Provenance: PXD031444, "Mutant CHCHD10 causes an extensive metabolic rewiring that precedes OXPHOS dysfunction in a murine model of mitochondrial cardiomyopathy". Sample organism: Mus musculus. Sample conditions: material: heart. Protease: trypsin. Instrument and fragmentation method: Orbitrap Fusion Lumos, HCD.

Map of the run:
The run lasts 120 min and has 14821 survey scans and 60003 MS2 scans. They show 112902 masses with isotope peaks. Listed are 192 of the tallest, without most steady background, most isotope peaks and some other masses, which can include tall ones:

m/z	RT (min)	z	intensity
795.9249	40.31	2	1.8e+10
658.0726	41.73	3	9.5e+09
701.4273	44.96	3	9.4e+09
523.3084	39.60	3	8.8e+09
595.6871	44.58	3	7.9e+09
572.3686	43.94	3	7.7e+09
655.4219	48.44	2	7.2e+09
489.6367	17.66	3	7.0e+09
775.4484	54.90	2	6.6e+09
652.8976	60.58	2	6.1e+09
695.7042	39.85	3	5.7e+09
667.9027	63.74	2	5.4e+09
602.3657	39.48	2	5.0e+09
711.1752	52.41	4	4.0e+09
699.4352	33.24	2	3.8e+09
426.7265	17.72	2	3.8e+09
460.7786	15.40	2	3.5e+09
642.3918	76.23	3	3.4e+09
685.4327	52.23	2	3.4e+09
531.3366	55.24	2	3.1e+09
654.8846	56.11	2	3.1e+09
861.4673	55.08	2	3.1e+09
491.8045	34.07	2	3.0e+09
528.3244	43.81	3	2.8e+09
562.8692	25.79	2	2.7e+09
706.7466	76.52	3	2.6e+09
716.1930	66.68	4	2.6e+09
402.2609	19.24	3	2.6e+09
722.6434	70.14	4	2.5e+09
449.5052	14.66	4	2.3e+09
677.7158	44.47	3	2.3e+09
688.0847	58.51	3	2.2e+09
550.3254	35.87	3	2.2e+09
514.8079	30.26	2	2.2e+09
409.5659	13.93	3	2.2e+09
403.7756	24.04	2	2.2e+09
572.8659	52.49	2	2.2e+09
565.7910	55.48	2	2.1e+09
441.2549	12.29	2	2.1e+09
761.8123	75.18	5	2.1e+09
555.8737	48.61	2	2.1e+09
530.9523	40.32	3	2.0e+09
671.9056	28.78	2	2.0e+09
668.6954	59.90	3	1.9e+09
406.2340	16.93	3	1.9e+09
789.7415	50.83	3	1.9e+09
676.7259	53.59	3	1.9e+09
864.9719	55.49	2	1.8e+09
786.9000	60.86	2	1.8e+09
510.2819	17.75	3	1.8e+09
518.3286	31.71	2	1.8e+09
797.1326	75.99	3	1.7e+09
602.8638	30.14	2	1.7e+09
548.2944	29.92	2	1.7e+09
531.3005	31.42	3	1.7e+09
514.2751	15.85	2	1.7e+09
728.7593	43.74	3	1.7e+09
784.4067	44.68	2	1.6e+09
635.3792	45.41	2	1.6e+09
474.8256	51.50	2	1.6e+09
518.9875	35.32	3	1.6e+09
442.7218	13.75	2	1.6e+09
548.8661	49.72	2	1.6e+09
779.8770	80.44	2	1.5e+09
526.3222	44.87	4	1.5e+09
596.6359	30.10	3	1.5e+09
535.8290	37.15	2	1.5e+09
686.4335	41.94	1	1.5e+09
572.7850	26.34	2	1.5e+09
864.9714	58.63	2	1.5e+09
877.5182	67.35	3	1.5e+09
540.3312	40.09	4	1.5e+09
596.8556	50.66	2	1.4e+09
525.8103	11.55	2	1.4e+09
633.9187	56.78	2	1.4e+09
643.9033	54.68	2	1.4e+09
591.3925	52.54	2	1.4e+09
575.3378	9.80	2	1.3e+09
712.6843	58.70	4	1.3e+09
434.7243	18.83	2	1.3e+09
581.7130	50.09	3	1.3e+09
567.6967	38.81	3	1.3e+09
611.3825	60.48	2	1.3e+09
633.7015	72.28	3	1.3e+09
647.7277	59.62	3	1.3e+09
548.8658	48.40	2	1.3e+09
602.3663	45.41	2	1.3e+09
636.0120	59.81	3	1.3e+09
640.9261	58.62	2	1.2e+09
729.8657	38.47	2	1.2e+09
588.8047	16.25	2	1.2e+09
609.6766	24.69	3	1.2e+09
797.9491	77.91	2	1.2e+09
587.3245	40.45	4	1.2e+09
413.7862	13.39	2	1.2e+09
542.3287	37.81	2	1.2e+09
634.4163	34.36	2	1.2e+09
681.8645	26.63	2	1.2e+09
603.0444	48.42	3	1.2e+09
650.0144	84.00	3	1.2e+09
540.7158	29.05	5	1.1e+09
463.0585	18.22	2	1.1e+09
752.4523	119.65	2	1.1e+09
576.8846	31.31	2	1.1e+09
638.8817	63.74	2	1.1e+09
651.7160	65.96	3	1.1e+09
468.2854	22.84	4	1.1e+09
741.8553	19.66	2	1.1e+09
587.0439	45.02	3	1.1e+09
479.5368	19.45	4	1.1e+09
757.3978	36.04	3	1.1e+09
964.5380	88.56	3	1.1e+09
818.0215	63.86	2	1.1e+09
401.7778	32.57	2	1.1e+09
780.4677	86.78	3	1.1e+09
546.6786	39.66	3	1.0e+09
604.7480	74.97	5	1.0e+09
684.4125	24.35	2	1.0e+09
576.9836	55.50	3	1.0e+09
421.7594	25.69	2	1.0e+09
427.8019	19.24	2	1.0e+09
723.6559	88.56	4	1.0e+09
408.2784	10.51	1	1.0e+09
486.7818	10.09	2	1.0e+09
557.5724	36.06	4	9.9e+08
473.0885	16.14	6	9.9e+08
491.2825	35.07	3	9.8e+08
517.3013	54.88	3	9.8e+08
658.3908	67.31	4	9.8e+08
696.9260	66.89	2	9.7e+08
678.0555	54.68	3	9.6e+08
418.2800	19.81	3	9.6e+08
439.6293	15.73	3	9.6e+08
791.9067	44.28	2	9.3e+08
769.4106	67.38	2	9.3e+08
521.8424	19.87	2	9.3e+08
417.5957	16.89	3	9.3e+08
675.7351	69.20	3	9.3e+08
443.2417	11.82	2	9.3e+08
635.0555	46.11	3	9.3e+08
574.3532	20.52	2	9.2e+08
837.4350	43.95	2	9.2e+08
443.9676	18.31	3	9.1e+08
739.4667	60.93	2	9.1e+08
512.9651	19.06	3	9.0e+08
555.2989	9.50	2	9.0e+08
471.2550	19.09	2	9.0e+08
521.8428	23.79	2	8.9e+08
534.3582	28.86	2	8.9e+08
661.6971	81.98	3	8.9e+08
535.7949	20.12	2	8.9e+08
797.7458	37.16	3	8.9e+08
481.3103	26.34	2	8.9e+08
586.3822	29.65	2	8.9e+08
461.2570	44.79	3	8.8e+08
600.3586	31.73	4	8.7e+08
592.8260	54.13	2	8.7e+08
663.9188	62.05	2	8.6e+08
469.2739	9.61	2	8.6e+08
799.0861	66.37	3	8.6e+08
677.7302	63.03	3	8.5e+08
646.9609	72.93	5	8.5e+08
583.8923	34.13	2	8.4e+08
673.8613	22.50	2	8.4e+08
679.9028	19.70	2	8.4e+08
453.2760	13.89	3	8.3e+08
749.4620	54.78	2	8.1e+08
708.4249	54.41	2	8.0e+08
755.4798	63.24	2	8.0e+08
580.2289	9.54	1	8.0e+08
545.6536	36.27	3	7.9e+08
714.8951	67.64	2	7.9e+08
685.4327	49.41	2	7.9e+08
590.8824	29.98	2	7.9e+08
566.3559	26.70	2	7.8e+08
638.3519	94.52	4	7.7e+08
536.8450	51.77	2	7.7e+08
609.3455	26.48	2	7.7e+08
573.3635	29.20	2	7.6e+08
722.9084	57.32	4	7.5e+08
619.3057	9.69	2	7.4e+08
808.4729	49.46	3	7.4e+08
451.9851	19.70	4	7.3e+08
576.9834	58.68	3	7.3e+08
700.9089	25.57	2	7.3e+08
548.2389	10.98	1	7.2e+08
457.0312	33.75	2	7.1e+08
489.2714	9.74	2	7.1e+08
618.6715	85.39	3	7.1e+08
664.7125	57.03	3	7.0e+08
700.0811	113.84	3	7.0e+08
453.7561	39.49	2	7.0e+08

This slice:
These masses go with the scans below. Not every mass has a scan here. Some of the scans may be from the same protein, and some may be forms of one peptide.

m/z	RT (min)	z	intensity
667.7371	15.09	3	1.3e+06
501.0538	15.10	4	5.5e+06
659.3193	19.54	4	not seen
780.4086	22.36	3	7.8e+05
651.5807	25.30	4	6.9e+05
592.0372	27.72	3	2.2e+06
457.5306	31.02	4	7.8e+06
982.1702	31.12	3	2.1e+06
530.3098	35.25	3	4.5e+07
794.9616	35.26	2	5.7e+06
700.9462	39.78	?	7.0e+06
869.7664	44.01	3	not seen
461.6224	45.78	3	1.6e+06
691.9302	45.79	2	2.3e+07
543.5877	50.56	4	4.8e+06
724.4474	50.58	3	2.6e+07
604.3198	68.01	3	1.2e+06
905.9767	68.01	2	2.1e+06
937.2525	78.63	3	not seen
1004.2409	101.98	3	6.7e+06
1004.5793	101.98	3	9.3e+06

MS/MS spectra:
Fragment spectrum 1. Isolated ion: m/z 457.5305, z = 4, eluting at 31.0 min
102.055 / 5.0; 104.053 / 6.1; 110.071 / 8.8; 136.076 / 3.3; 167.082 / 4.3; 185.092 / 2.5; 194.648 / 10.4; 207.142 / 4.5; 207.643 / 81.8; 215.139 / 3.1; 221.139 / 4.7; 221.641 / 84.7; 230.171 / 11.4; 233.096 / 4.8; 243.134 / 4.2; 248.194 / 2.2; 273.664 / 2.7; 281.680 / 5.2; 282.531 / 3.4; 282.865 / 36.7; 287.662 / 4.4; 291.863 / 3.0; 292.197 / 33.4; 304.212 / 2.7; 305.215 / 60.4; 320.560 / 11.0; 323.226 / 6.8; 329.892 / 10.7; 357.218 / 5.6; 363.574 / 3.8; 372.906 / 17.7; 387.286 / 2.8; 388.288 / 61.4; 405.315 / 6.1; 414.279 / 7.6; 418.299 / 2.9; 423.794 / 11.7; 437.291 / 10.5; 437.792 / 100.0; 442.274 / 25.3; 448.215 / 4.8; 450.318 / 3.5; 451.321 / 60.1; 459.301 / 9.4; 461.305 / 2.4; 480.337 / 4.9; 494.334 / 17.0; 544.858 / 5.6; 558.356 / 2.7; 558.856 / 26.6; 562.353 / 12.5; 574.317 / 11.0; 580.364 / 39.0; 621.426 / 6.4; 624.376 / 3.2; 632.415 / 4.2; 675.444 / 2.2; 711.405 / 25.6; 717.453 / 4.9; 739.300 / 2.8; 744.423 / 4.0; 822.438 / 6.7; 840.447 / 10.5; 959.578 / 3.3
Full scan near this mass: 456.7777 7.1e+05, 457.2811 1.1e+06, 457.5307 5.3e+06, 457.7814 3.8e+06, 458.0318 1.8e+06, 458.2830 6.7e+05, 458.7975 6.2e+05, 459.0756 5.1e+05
Proposed sequence: [+304.2071]-HK[+304.2071]LEMEK[+304.2071]
Probability correct: 99%
Source protein: Nexilin (Nexn, Q7TPW1)
Marked peaks: 437.792 b2²⁺, 221.641 b1²⁺, 305.215 cleaved tag, 451.321 y1, 580.364 y2, 292.197 b2³⁺, 558.856 b4²⁺, 711.405 y3, 442.274 b1, 372.906 b4³⁺, 494.334 b3²⁺, 562.353 y2-H2O, 329.892 b3³⁺, 840.447 y4, 110.071 imm. H, 414.279 a1, 822.438 y4-H2O, 104.053 imm. M, 281.680 y2-H2O²⁺, 102.055 imm. E, 243.134 int. LE, 624.376 b5²⁺, 215.139 int. LE-CO

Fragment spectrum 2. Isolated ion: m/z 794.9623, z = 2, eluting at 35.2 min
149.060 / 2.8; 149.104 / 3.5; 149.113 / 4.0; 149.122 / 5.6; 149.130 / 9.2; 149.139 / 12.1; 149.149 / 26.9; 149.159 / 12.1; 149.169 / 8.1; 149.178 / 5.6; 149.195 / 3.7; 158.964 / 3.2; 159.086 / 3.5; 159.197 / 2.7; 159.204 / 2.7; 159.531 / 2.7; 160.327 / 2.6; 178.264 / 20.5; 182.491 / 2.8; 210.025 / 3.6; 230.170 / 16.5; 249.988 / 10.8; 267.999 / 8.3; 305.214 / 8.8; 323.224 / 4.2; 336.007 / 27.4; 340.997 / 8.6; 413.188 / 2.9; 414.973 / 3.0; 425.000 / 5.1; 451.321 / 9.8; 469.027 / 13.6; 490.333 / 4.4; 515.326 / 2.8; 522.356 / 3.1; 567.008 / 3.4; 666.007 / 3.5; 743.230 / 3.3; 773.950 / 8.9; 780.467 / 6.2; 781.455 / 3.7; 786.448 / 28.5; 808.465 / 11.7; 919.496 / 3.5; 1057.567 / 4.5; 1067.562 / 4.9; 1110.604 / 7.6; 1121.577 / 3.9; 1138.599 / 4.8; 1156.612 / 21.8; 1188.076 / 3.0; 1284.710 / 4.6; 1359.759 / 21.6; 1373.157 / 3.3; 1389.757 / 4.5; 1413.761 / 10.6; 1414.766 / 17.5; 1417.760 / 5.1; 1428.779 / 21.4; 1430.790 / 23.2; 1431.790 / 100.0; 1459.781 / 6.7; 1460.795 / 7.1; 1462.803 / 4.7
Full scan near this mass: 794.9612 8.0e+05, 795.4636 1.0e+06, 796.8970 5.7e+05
Proposed sequence: [+304.2071]-ARFEQMAK[+304.2071]
Probability correct: 90%
Source protein: Nexilin (Nexn, Q7TPW1)
Marked peaks: 786.448 precursor-NH3²⁺, 808.465 b4, 451.321 y1, 305.214 cleaved tag, 1110.604 a7, 780.467 a4, 1067.562 b6, 1138.599 b7, 1057.567 y6, 1121.577 b7-NH3, 781.455 y4, 919.496 b5-NH3, 522.356 y2, 515.326 b2-NH3

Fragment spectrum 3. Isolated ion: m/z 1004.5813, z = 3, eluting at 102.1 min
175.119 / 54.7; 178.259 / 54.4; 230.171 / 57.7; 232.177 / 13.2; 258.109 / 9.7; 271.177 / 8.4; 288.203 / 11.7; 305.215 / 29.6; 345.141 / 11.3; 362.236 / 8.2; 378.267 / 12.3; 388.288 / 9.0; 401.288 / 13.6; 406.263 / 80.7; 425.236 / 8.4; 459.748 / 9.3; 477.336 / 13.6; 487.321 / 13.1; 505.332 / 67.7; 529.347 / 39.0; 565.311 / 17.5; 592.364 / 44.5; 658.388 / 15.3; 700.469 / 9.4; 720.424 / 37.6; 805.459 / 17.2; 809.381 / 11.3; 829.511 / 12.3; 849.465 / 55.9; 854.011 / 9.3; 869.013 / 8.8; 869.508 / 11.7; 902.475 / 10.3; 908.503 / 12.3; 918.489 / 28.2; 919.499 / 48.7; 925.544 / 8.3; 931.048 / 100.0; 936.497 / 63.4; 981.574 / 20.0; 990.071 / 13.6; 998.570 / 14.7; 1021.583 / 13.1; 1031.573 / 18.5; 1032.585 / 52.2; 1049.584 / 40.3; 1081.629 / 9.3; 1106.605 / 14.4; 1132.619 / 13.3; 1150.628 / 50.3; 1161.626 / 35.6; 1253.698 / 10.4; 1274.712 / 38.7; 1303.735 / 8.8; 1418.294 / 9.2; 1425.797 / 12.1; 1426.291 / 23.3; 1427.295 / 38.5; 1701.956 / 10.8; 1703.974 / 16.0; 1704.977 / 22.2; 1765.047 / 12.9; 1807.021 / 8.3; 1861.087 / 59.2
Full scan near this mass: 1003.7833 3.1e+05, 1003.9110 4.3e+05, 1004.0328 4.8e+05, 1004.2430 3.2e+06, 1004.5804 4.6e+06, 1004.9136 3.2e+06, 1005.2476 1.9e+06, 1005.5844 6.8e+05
Proposed sequence: [+304.2071]-TVSQESLTPGK[+304.2071]LEINFEQLLR isolated at M+1
Probability correct: 99%
Source protein: Nexilin (Nexn, Q7TPW1)
Marked peaks: 931.048 y13²⁺, 406.263 b1, 505.332 b2, 936.497 b6, 1861.087 y13, 849.465 b5, 175.119 y1, 1032.585 y8, 1150.628 b8, 919.499 y7, 592.364 b3, 1049.584 b7, 529.347 y4, 1274.712 y10, 720.424 b4, 1161.626 y9, 305.215 cleaved tag, 918.489 b6-H2O, 981.574 y14²⁺, 1031.573 b7-H2O, 805.459 y6, 658.388 y5, 998.570 precursor-NH3³⁺, 990.071 b13²⁺, 477.336 a2, 401.288 y3, 1132.619 b8-H2O, 1021.583 a7, 487.321 b2-H2O, 378.267 a1, 829.511 int. PGK[+304.2071]LE, 908.503 a6, 288.203 y2, 869.508 b11²⁺ 13C, 345.141 int. SQE, 1253.698 y19²⁺, 902.475 y7-NH3, 258.109 int. QE, 700.469 int. PGK[+304.2071]L, 1081.629 y16²⁺, 854.011 y11²⁺, 869.013 b11²⁺, 271.177 y2-NH3, 925.544 b12²⁺

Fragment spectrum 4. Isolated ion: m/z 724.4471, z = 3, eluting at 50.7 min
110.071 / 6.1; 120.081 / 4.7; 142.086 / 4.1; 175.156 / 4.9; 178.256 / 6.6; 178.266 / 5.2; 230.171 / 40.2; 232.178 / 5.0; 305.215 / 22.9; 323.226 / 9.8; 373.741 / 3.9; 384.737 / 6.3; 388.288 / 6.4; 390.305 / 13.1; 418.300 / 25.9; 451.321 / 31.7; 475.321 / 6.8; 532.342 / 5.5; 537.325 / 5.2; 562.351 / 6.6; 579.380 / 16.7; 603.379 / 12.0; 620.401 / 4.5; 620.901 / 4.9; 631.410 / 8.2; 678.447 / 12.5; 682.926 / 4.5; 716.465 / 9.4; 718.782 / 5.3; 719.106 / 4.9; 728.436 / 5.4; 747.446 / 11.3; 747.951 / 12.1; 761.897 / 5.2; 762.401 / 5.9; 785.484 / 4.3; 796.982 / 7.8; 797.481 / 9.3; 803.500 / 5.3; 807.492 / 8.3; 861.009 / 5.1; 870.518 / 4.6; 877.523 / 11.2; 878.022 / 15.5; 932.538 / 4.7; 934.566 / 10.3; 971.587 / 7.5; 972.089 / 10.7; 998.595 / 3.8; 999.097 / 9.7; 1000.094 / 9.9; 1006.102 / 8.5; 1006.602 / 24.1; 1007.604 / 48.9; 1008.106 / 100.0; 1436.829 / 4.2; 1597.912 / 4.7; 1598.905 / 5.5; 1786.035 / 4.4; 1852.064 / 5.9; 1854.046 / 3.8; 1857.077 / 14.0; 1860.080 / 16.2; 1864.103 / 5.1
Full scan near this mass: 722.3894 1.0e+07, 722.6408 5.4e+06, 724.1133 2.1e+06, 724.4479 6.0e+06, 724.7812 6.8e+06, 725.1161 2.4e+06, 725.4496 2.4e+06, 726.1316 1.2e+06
Proposed sequence: [+304.2071]-IGQLSEK[+304.2071]EVQK[+304.2071]
Probability correct: 99%
Source protein: Nexilin (Nexn, Q7TPW1)
Marked peaks: 451.321 y1, 418.300 b1, 305.215 cleaved tag, 579.380 y2, 878.022 y10²⁺ 13C, 390.305 a1, 678.447 y3, 747.951 b8²⁺ 13C, 603.379 b3, 747.446 b8²⁺, 877.523 y10²⁺, 716.465 b4, 797.481 b9²⁺ 13C, 807.492 y4, 796.982 b9²⁺, 475.321 b2, 562.351 y2-NH3, 728.436 y7²⁺, 803.500 b5, 861.009 b10²⁺, 620.901 y5²⁺ 13C, 932.538 b6, 620.401 y5²⁺, 682.926 b7²⁺, 785.484 b5-H2O

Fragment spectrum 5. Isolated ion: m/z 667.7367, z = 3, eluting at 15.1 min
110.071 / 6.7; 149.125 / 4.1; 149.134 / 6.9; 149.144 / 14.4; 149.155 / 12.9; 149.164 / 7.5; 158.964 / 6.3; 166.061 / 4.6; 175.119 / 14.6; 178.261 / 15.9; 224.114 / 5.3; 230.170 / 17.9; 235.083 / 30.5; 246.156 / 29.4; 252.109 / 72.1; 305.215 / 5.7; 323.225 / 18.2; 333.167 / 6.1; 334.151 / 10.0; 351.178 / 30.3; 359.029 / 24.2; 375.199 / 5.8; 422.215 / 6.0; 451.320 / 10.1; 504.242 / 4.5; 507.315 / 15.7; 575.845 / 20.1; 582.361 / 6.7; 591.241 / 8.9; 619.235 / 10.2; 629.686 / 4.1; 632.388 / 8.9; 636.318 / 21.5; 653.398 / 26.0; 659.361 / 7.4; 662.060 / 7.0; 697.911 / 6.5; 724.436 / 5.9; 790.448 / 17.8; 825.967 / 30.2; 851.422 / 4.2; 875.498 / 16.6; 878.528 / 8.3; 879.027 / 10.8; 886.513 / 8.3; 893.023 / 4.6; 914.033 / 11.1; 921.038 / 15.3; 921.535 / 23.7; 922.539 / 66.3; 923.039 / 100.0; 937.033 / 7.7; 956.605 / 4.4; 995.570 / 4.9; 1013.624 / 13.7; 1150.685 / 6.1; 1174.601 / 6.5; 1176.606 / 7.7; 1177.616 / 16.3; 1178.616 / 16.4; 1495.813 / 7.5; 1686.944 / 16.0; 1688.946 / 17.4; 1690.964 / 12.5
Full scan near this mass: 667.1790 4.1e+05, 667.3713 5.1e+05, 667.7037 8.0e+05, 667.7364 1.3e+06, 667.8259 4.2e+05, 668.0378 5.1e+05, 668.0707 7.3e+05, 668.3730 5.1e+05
Proposed sequence: [+304.2071]-K[+304.2071]K[+304.2071]QAEEEAR
Probability correct: 90%
Source protein: Nexilin (Nexn, Q7TPW1)
Marked peaks: 246.156 y2, 175.119 y1, 879.027 b7²⁺ 13C, 878.528 b7²⁺, 662.060 precursor-NH3³⁺, 375.199 y3, 305.215 cleaved tag, 504.242 y4

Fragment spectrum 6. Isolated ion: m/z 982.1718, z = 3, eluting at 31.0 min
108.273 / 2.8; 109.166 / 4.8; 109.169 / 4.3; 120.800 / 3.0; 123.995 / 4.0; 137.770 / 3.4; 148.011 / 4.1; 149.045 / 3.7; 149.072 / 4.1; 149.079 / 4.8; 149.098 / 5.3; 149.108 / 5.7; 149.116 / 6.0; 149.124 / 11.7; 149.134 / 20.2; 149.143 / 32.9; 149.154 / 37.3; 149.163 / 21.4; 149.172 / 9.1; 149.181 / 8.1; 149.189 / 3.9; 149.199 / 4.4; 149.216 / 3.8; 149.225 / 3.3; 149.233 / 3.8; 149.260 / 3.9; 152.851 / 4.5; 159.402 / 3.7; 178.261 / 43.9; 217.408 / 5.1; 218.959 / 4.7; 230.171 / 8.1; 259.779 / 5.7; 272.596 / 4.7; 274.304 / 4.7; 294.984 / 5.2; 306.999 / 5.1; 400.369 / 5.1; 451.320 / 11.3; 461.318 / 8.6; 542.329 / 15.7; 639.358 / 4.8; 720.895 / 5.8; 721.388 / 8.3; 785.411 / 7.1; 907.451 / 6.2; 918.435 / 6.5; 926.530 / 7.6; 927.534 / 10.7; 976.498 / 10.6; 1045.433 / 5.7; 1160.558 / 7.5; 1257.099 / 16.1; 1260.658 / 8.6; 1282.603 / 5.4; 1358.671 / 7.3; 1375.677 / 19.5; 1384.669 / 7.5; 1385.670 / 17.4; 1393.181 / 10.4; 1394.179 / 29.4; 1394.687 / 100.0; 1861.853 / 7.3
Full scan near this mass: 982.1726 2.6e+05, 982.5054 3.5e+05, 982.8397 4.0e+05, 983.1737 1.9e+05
Proposed sequence: [+304.2071]-RAEQVNEEDENQDRETVFK[+304.2071]
Probability correct: 90%
Source protein: a variant or close relative of Nexilin (Nexn, Q7TPW1)
Marked peaks: 1375.677 b9, 542.329 y6²⁺, 451.320 y1, 976.498 precursor-NH3³⁺, 461.318 b1, 1260.658 b8, 1861.853 b13, 1358.671 b9-NH3, 785.411 y10²⁺, 907.451 y12²⁺, 720.895 y9²⁺

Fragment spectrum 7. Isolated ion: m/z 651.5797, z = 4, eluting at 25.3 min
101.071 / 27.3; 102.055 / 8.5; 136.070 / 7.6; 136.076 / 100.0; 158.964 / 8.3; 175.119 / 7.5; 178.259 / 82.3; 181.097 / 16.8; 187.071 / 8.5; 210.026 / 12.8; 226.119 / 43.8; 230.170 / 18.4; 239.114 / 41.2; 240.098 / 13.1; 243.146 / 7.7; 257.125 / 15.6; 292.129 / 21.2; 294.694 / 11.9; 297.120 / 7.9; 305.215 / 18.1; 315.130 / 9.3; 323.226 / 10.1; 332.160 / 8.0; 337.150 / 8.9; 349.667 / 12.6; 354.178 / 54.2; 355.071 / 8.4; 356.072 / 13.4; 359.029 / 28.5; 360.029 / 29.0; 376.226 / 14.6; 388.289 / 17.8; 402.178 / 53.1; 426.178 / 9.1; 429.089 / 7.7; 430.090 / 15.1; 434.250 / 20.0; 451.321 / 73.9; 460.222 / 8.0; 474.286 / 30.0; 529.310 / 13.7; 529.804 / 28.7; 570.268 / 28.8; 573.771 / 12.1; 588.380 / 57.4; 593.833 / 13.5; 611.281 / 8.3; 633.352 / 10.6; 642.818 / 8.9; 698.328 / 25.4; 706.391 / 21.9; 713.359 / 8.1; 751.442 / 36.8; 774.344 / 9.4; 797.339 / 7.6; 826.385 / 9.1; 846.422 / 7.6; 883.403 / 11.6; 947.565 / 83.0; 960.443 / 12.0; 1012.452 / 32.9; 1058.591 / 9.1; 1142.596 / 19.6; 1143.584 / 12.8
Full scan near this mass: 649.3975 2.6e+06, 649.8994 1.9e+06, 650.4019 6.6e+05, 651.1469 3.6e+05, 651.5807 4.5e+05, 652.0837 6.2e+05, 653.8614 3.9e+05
Proposed sequence: THYPAQQGEYQPQQPVYHK[+304.2071]
Probability correct: 99%
Source protein: BAG family molecular chaperone regulator 3 (Bag3, Q9JLV1)
Marked peaks: 136.076 imm. Y, 947.565 y5, 451.321 y1, 588.380 y2, 354.178 int. QPQ, 402.178 b3, 226.119 int. QP, 239.114 b2, 751.442 y3, 1012.452 b9, 474.286 y5²⁺, 570.268 b5, 529.804 y6-NH3²⁺, 101.071 imm. Q, 698.328 b6, 706.391 y9-NH3²⁺, 292.129 int. YQ, 434.250 y8³⁺, 305.215 cleaved tag, 257.125 int. QQ, 376.226 y3²⁺, 593.833 y7-NH3²⁺, 349.667 b6²⁺, 294.694 y2²⁺, 883.403 b8, 315.130 int. QGE, 826.385 b7, 1058.591 y6-NH3, 187.071 int. GE, 102.055 imm. E, 611.281 int. PAQQGE, 713.359 int. PQQPVY, 332.160 int. YPA, 460.222 int. YPAQ, 297.120 int. QGE-H2O

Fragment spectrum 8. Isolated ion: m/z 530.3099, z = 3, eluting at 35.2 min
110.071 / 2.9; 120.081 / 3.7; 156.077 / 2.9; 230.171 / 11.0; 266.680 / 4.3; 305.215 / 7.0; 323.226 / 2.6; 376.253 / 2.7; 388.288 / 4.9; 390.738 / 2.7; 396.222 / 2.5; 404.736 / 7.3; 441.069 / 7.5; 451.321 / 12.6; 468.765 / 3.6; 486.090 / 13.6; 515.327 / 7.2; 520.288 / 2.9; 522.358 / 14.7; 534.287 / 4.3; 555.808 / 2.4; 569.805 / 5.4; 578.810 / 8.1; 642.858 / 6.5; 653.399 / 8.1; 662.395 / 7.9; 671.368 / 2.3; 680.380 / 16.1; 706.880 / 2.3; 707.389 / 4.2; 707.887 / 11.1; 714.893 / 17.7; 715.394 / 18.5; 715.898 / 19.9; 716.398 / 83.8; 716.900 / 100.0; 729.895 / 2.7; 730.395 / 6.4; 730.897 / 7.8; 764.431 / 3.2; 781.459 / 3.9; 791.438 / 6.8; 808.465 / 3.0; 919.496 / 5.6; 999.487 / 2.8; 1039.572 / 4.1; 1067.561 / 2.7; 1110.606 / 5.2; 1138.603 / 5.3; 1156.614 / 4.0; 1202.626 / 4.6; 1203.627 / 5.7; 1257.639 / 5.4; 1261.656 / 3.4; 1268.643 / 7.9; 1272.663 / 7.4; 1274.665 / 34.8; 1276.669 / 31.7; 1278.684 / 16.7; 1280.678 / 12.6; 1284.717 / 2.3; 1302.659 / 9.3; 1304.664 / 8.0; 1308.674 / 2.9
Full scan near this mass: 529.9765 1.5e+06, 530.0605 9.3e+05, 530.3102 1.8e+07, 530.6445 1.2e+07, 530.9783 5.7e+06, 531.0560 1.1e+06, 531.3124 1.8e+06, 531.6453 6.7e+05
The same neutral mass as scan 2, at another charge and at about the same time. Shared peaks include scan 2's b4, b6, b7, y1, y2 and y4.
Proposed sequence: [+304.2071]-ARFEQMAK[+304.2071]
Probability correct: 99%
Source protein: Nexilin (Nexn, Q7TPW1)
Marked peaks: 522.358 y2, 451.321 y1, 653.399 y3, 662.395 b3-NH3, 404.736 b4²⁺, 515.327 b2-NH3, 305.215 cleaved tag, 791.438 b4-NH3, 919.496 b5-NH3, 569.805 b7²⁺, 1138.603 b7, 1110.606 a7, 266.680 b2²⁺, 534.287 b6²⁺, 1039.572 a6, 781.459 y4, 120.081 imm. F, 468.765 b5²⁺, 764.431 y4-NH3, 808.465 b4, 520.288 y6-H2O²⁺, 1067.561 b6, 376.253 b1, 396.222 b4-NH3²⁺

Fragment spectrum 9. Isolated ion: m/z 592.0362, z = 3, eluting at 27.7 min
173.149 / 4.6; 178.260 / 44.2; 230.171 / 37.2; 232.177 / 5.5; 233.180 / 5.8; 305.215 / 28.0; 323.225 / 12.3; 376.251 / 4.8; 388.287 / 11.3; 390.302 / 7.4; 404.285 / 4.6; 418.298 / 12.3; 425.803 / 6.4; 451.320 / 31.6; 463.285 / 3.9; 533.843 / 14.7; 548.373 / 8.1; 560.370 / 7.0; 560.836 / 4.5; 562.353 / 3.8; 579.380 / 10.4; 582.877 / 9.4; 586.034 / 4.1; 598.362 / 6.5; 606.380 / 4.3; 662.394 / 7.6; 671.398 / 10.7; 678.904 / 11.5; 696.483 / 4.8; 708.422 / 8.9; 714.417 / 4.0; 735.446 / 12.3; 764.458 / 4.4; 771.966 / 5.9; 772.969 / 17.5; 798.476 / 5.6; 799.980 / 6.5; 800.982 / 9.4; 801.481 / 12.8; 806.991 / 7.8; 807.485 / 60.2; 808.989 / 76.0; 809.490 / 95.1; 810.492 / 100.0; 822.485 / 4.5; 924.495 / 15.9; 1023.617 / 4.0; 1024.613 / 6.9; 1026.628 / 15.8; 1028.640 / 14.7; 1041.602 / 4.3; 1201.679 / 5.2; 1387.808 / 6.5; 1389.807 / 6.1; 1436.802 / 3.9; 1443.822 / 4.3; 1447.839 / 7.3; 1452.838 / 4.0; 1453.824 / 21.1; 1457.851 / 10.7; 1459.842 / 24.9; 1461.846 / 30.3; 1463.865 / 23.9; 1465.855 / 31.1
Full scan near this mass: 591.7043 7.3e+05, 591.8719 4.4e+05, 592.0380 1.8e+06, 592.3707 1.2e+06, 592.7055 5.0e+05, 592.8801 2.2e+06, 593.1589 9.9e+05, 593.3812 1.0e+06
Proposed sequence: [+304.2071]-LK[+304.2071]SEEQK[+304.2071]
Probability correct: 90%
Source protein: Microtubule-associated tumor suppressor 1 homolog (Mtus1, Q5HZI1)
Marked peaks: 451.320 y1, 305.215 cleaved tag, 924.495 y5, 533.843 b4²⁺, 418.298 b1, 678.904 y6²⁺, 579.380 y2, 708.422 y3, 662.394 b6²⁺, 390.302 a1, 598.362 b5²⁺, 425.803 b2²⁺, 586.034 precursor-H2O³⁺, 562.353 y2-NH3

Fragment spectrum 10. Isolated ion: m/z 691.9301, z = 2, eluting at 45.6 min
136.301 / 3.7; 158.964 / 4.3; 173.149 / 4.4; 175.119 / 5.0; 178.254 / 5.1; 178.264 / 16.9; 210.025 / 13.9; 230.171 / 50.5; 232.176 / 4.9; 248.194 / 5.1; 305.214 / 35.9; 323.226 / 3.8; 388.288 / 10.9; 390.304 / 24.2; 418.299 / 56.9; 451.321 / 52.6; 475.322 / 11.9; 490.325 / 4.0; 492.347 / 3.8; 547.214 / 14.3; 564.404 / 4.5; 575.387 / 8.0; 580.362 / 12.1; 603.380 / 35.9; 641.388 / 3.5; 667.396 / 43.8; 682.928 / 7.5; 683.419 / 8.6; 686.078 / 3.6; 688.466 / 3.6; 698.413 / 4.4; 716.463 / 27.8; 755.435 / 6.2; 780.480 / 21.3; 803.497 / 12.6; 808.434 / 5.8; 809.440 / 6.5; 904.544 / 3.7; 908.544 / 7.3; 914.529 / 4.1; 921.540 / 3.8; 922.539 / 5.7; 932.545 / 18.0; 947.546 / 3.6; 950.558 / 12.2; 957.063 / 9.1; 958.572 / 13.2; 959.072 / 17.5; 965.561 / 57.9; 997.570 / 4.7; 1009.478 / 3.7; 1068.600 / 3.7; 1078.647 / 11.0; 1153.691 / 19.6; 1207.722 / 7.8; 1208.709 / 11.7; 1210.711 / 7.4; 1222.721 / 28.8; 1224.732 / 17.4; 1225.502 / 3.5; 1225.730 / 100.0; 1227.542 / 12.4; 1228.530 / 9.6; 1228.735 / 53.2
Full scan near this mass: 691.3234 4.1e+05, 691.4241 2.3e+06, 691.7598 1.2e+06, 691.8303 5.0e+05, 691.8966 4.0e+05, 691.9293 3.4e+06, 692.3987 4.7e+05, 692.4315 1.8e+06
Against scan 4, this peptide measures about 788.47 Da lighter. Shared peaks include that scan's b1, b2, b3, b4, b5, b6 and y1.
Proposed sequence: [+304.2071]-IGQLSEK[+304.2071]
Probability correct: 85%
Next best: [+304.2071]-LGQLSEK[+304.2071] (confidence 15%)
I/L variants: identical fragment masses.
Source protein: Nexilin (Nexn, Q7TPW1) (or a close relative)
Marked peaks, taking the likeliest candidate: 965.561 y6, 418.299 b1, 451.321 y1, 667.396 y3, 305.214 cleaved tag, 603.380 b3, 716.463 b4, 390.304 a1, 780.480 y4, 932.545 b6, 803.497 b5, 580.362 y2, 475.322 b2, 683.419 precursor-NH3²⁺, 575.387 a3, 682.928 precursor-H2O²⁺, 908.544 y5, 914.529 b6-H2O, 904.544 a6, 688.466 a4, 947.546 y6-H2O

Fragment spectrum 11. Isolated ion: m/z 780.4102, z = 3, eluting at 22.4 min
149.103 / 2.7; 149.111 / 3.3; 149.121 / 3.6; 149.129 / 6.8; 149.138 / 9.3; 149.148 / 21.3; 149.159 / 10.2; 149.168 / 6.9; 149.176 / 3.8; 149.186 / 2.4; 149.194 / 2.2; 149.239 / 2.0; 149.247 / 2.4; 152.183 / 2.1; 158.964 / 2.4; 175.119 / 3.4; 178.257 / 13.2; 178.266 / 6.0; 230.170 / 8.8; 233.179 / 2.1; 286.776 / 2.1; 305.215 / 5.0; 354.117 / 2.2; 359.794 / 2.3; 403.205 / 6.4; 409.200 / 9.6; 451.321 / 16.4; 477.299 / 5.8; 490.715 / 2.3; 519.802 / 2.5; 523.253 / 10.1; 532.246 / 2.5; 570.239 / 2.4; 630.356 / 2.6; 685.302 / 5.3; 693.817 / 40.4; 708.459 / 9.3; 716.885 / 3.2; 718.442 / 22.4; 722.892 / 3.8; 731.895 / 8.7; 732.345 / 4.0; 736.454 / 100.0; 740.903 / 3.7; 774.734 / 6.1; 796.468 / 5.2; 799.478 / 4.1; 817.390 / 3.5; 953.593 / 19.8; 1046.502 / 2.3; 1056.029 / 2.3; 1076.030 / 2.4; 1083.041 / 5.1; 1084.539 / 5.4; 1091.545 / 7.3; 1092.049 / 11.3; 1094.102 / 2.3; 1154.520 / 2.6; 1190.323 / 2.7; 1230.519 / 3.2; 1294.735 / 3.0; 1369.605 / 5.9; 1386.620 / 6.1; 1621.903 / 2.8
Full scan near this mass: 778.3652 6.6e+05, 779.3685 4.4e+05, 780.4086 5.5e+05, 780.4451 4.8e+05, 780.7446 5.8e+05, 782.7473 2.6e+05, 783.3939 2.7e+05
Proposed sequence: [+304.2071]-TK[+304.2071]DPEDLDREEGNGR
Probability correct: 90%
Source protein: Nexilin (Nexn, Q7TPW1)
Marked peaks: 693.817 y12²⁺, 953.593 b3, 523.253 y9²⁺, 409.200 y7²⁺, 403.205 y4, 1386.620 y12, 774.734 precursor-NH3³⁺, 1369.605 y12-NH3, 477.299 b3²⁺, 685.302 y12-NH3²⁺, 1083.041 b14²⁺, 305.215 cleaved tag, 817.390 y7, 175.119 y1, 532.246 y5, 570.239 int. PEDLD

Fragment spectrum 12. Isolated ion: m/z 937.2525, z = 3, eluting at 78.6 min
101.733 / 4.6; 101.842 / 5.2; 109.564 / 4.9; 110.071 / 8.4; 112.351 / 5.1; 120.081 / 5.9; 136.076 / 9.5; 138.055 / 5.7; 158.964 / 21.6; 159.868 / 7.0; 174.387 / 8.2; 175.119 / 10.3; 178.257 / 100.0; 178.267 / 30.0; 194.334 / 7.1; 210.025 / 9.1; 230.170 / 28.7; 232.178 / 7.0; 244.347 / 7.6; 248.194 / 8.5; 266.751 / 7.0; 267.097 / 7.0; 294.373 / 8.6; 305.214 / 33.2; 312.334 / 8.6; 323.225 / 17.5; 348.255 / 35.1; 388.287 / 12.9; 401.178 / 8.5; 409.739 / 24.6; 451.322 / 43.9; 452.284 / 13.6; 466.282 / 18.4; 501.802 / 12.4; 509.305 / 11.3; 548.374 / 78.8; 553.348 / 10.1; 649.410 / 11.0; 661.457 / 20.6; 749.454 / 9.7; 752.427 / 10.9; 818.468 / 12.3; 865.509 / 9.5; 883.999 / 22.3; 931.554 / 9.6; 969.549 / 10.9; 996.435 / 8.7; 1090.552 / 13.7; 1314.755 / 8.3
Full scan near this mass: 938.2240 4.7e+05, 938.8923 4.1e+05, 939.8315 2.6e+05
Proposed sequence: no confident match

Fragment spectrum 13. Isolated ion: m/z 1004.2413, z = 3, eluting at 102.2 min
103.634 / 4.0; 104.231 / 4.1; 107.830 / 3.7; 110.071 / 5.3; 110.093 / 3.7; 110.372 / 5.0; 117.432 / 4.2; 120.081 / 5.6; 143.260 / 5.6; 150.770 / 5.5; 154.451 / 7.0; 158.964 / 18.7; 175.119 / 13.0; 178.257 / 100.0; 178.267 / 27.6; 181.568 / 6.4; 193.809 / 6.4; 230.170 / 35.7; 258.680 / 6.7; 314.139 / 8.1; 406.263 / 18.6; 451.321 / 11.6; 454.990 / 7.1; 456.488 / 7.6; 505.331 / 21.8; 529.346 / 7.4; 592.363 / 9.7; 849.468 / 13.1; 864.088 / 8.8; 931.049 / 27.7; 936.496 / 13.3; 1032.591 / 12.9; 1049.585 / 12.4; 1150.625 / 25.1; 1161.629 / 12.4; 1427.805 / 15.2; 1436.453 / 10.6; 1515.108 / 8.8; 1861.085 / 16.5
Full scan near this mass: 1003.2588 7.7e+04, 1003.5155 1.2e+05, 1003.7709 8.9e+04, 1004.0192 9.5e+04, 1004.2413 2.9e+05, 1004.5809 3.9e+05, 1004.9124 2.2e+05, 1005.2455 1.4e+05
Proposed sequence: [+304.2071]-TVSQESLTPGK[+304.2071]LEINFEQLLR
Probability correct: 99%
Source protein: Nexilin (Nexn, Q7TPW1)
Marked peaks: 931.049 y13²⁺, 1150.625 b8, 505.331 b2, 406.263 b1, 1861.085 y13, 936.496 b6, 849.468 b5, 175.119 y1, 1032.591 y8, 1161.629 y9, 1049.585 b7, 592.363 b3, 529.346 y4, 120.081 imm. F

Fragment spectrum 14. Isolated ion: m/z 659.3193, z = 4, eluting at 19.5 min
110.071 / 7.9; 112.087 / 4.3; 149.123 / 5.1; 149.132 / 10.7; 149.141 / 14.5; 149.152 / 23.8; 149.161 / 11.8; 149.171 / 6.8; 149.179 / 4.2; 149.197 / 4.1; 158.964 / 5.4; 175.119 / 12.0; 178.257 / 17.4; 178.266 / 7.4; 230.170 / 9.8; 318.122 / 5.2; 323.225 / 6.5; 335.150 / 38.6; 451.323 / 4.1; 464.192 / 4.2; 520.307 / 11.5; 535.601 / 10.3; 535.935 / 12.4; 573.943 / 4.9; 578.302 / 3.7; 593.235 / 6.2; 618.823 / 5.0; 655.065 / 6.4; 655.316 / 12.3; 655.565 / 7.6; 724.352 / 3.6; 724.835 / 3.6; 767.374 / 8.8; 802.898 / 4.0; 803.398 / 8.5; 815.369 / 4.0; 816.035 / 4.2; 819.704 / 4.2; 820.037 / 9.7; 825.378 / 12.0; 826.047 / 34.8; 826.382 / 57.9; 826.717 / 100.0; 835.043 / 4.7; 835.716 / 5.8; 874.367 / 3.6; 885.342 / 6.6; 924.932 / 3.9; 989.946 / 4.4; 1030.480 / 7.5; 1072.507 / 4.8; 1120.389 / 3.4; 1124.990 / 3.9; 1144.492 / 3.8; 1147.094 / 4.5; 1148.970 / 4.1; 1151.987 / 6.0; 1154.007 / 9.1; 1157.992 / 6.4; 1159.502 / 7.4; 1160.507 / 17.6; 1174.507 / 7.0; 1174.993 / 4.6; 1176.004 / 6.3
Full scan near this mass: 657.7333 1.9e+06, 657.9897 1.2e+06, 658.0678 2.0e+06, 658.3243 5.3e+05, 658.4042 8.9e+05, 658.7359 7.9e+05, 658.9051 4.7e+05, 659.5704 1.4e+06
Proposed sequence: [+304.2071]-TNHEEDK[+304.2071]MRYEEEC[+57.0215]R
Probability correct: 99%
Source protein: Nexilin (Nexn, Q7TPW1)
Marked peaks: 335.150 y2, 535.935 y9³⁺ 13C, 655.316 precursor-NH3⁴⁺ 13C, 175.119 y1, 520.307 b2, 535.601 y9³⁺, 767.374 b13³⁺, 110.071 imm. H, 655.565 precursor-NH3⁴⁺ 13C2, 1030.480 b6, 885.342 y6, 655.065 precursor-NH3⁴⁺, 593.235 y4, 318.122 y2-NH3, 573.943 y10³⁺, 112.087 imm. R-NH3, 464.192 y3, 802.898 y9²⁺, 924.932 y11²⁺

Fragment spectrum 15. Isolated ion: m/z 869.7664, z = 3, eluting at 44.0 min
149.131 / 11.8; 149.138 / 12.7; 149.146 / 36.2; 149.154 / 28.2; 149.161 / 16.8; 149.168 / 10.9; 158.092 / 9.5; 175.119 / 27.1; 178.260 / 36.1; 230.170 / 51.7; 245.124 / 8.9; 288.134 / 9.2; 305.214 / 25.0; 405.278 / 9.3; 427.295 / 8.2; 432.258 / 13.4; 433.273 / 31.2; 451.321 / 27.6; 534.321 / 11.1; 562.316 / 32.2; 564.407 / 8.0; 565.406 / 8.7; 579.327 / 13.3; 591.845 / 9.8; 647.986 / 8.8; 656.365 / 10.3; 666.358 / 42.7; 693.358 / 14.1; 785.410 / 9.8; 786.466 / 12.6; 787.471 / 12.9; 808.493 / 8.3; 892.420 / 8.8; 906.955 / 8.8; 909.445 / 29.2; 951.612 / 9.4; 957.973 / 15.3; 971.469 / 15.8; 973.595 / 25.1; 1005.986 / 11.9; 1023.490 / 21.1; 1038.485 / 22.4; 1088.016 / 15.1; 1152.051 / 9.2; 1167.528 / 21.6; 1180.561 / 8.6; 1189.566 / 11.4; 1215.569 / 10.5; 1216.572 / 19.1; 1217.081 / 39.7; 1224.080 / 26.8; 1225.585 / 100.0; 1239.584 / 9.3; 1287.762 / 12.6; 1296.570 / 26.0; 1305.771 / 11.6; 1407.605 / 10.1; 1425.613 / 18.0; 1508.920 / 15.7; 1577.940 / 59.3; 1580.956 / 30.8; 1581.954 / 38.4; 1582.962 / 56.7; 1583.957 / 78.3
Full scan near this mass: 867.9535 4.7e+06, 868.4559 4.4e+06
Proposed sequence: [+304.2071]-QEMGK[+304.2071]EEEENESFGLSR
Probability correct: 99%
Source protein: Nexilin (Nexn, Q7TPW1)
Marked peaks: 666.358 y6, 1217.081 b16²⁺, 562.316 b2, 433.273 b1, 909.445 y8, 175.119 y1, 1296.570 y11, 305.214 cleaved tag, 1038.485 y9, 1167.528 y10, 1023.490 y15²⁺, 1425.613 y12, 971.469 b11²⁺, 957.973 y14²⁺, 1088.016 y16²⁺, 693.358 b3, 432.258 y4, 579.327 y5, 1005.986 b12-H2O²⁺, 534.321 a2, 656.365 b6²⁺, 1407.605 y12-H2O, 785.410 b8²⁺, 591.845 b5²⁺, 158.092 y1-NH3, 405.278 a1, 245.124 y2-NH3, 906.955 b10²⁺, 892.420 y8-NH3

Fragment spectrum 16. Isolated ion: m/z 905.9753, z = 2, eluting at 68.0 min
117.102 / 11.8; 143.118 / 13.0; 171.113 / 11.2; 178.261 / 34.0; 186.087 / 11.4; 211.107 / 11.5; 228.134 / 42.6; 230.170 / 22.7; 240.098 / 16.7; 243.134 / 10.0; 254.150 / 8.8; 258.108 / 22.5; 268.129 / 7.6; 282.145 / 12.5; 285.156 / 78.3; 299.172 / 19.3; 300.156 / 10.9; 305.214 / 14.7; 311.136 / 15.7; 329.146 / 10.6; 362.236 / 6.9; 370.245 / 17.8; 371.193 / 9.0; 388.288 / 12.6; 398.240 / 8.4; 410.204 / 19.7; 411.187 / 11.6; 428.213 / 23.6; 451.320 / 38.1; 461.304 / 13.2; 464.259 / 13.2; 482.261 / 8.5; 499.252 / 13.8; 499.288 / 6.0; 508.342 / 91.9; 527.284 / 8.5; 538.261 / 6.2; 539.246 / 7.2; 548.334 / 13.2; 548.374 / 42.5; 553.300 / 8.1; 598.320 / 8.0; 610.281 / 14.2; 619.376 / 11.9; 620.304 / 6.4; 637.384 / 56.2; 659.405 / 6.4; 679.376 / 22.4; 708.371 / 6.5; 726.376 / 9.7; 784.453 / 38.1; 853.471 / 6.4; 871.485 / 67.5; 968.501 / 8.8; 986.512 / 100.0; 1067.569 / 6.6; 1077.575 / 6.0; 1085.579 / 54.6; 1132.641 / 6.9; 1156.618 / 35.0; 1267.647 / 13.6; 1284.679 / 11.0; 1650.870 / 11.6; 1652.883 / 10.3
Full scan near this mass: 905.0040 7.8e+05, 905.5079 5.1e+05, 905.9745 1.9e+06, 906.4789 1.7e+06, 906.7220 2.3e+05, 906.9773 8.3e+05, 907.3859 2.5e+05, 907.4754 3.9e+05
Proposed sequence: VQGLEQAVDSFEGK[+304.2071]
Probability correct: 90%
Source protein: BAG family molecular chaperone regulator 3 (Bag3, Q9JLV1)
Marked peaks: 986.512 y6, 508.342 y2, 285.156 b3, 871.485 y5, 637.384 y3, 1085.579 y7, 228.134 b2, 784.453 y4, 451.320 y1, 1156.618 y8, 428.213 int. QGLE, 258.108 int. EQ, 299.172 int. QGL, 370.245 a4, 240.098 int. EQ-H2O, 311.136 int. EQA-H2O, 305.214 cleaved tag, 1267.647 y9-NH3, 143.118 int. GL-CO, 282.145 int. GLE-H2O, 619.376 y3-H2O, 211.107 b2-NH3, 186.087 int. QG, 171.113 int. GL, 1284.679 y9, 300.156 int. GLE, 329.146 int. EQA, 243.134 int. LE, 726.376 b7, 371.193 int. LEQ, 968.501 y6-H2O, 527.284 b5, 398.240 b4, 268.129 b3-NH3, 1067.569 y7-H2O, 708.371 b7-H2O, 853.471 y5-H2O, 499.288 a5

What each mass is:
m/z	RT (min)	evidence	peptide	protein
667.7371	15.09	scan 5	[+304.2071]-K[+304.2071]K[+304.2071]QAEEEAR	Nexn
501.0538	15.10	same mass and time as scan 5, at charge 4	[+304.2071]-K[+304.2071]K[+304.2071]QAEEEAR	Nexn
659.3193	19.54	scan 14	[+304.2071]-TNHEEDK[+304.2071]MRYEEEC[+57.0215]R	Nexn
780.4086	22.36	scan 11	[+304.2071]-TK[+304.2071]DPEDLDREEGNGR	Nexn
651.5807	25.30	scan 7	THYPAQQGEYQPQQPVYHK[+304.2071]	Bag3
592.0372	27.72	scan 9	[+304.2071]-LK[+304.2071]SEEQK[+304.2071]	Mtus1
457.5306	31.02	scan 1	[+304.2071]-HK[+304.2071]LEMEK[+304.2071]	Nexn
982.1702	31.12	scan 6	[+304.2071]-RAEQVNEEDENQDRETVFK[+304.2071]	a variant or close relative of Nexn
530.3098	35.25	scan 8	[+304.2071]-ARFEQMAK[+304.2071]	Nexn
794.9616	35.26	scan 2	[+304.2071]-ARFEQMAK[+304.2071]	Nexn
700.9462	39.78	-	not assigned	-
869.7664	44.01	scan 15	[+304.2071]-QEMGK[+304.2071]EEEENESFGLSR	Nexn
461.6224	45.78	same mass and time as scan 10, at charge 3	[+304.2071]-IGQLSEK[+304.2071]	Nexn (or a close relative)
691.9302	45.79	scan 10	[+304.2071]-IGQLSEK[+304.2071]	Nexn (or a close relative)
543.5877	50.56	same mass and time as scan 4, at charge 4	[+304.2071]-IGQLSEK[+304.2071]EVQK[+304.2071]	Nexn
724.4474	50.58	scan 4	[+304.2071]-IGQLSEK[+304.2071]EVQK[+304.2071]	Nexn
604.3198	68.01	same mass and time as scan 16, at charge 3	VQGLEQAVDSFEGK[+304.2071]	Bag3
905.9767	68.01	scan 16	VQGLEQAVDSFEGK[+304.2071]	Bag3
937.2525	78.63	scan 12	not assigned	-
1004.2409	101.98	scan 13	[+304.2071]-TVSQESLTPGK[+304.2071]LEINFEQLLR	Nexn
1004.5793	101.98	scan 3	[+304.2071]-TVSQESLTPGK[+304.2071]LEINFEQLLR isolated at M+1	Nexn

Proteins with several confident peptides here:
- Scans 1, 2, 3, 4, 5, 6, 8, 10, 11, 13, 14 and 15: 10 peptides of Nexilin (Nexn, Q7TPW1) or of its close relatives.
- Scans 7 and 16: 2 peptides of BAG family molecular chaperone regulator 3 (Bag3, Q9JLV1). These scans cover residues 237-255 and 437-450 of its 577 residues.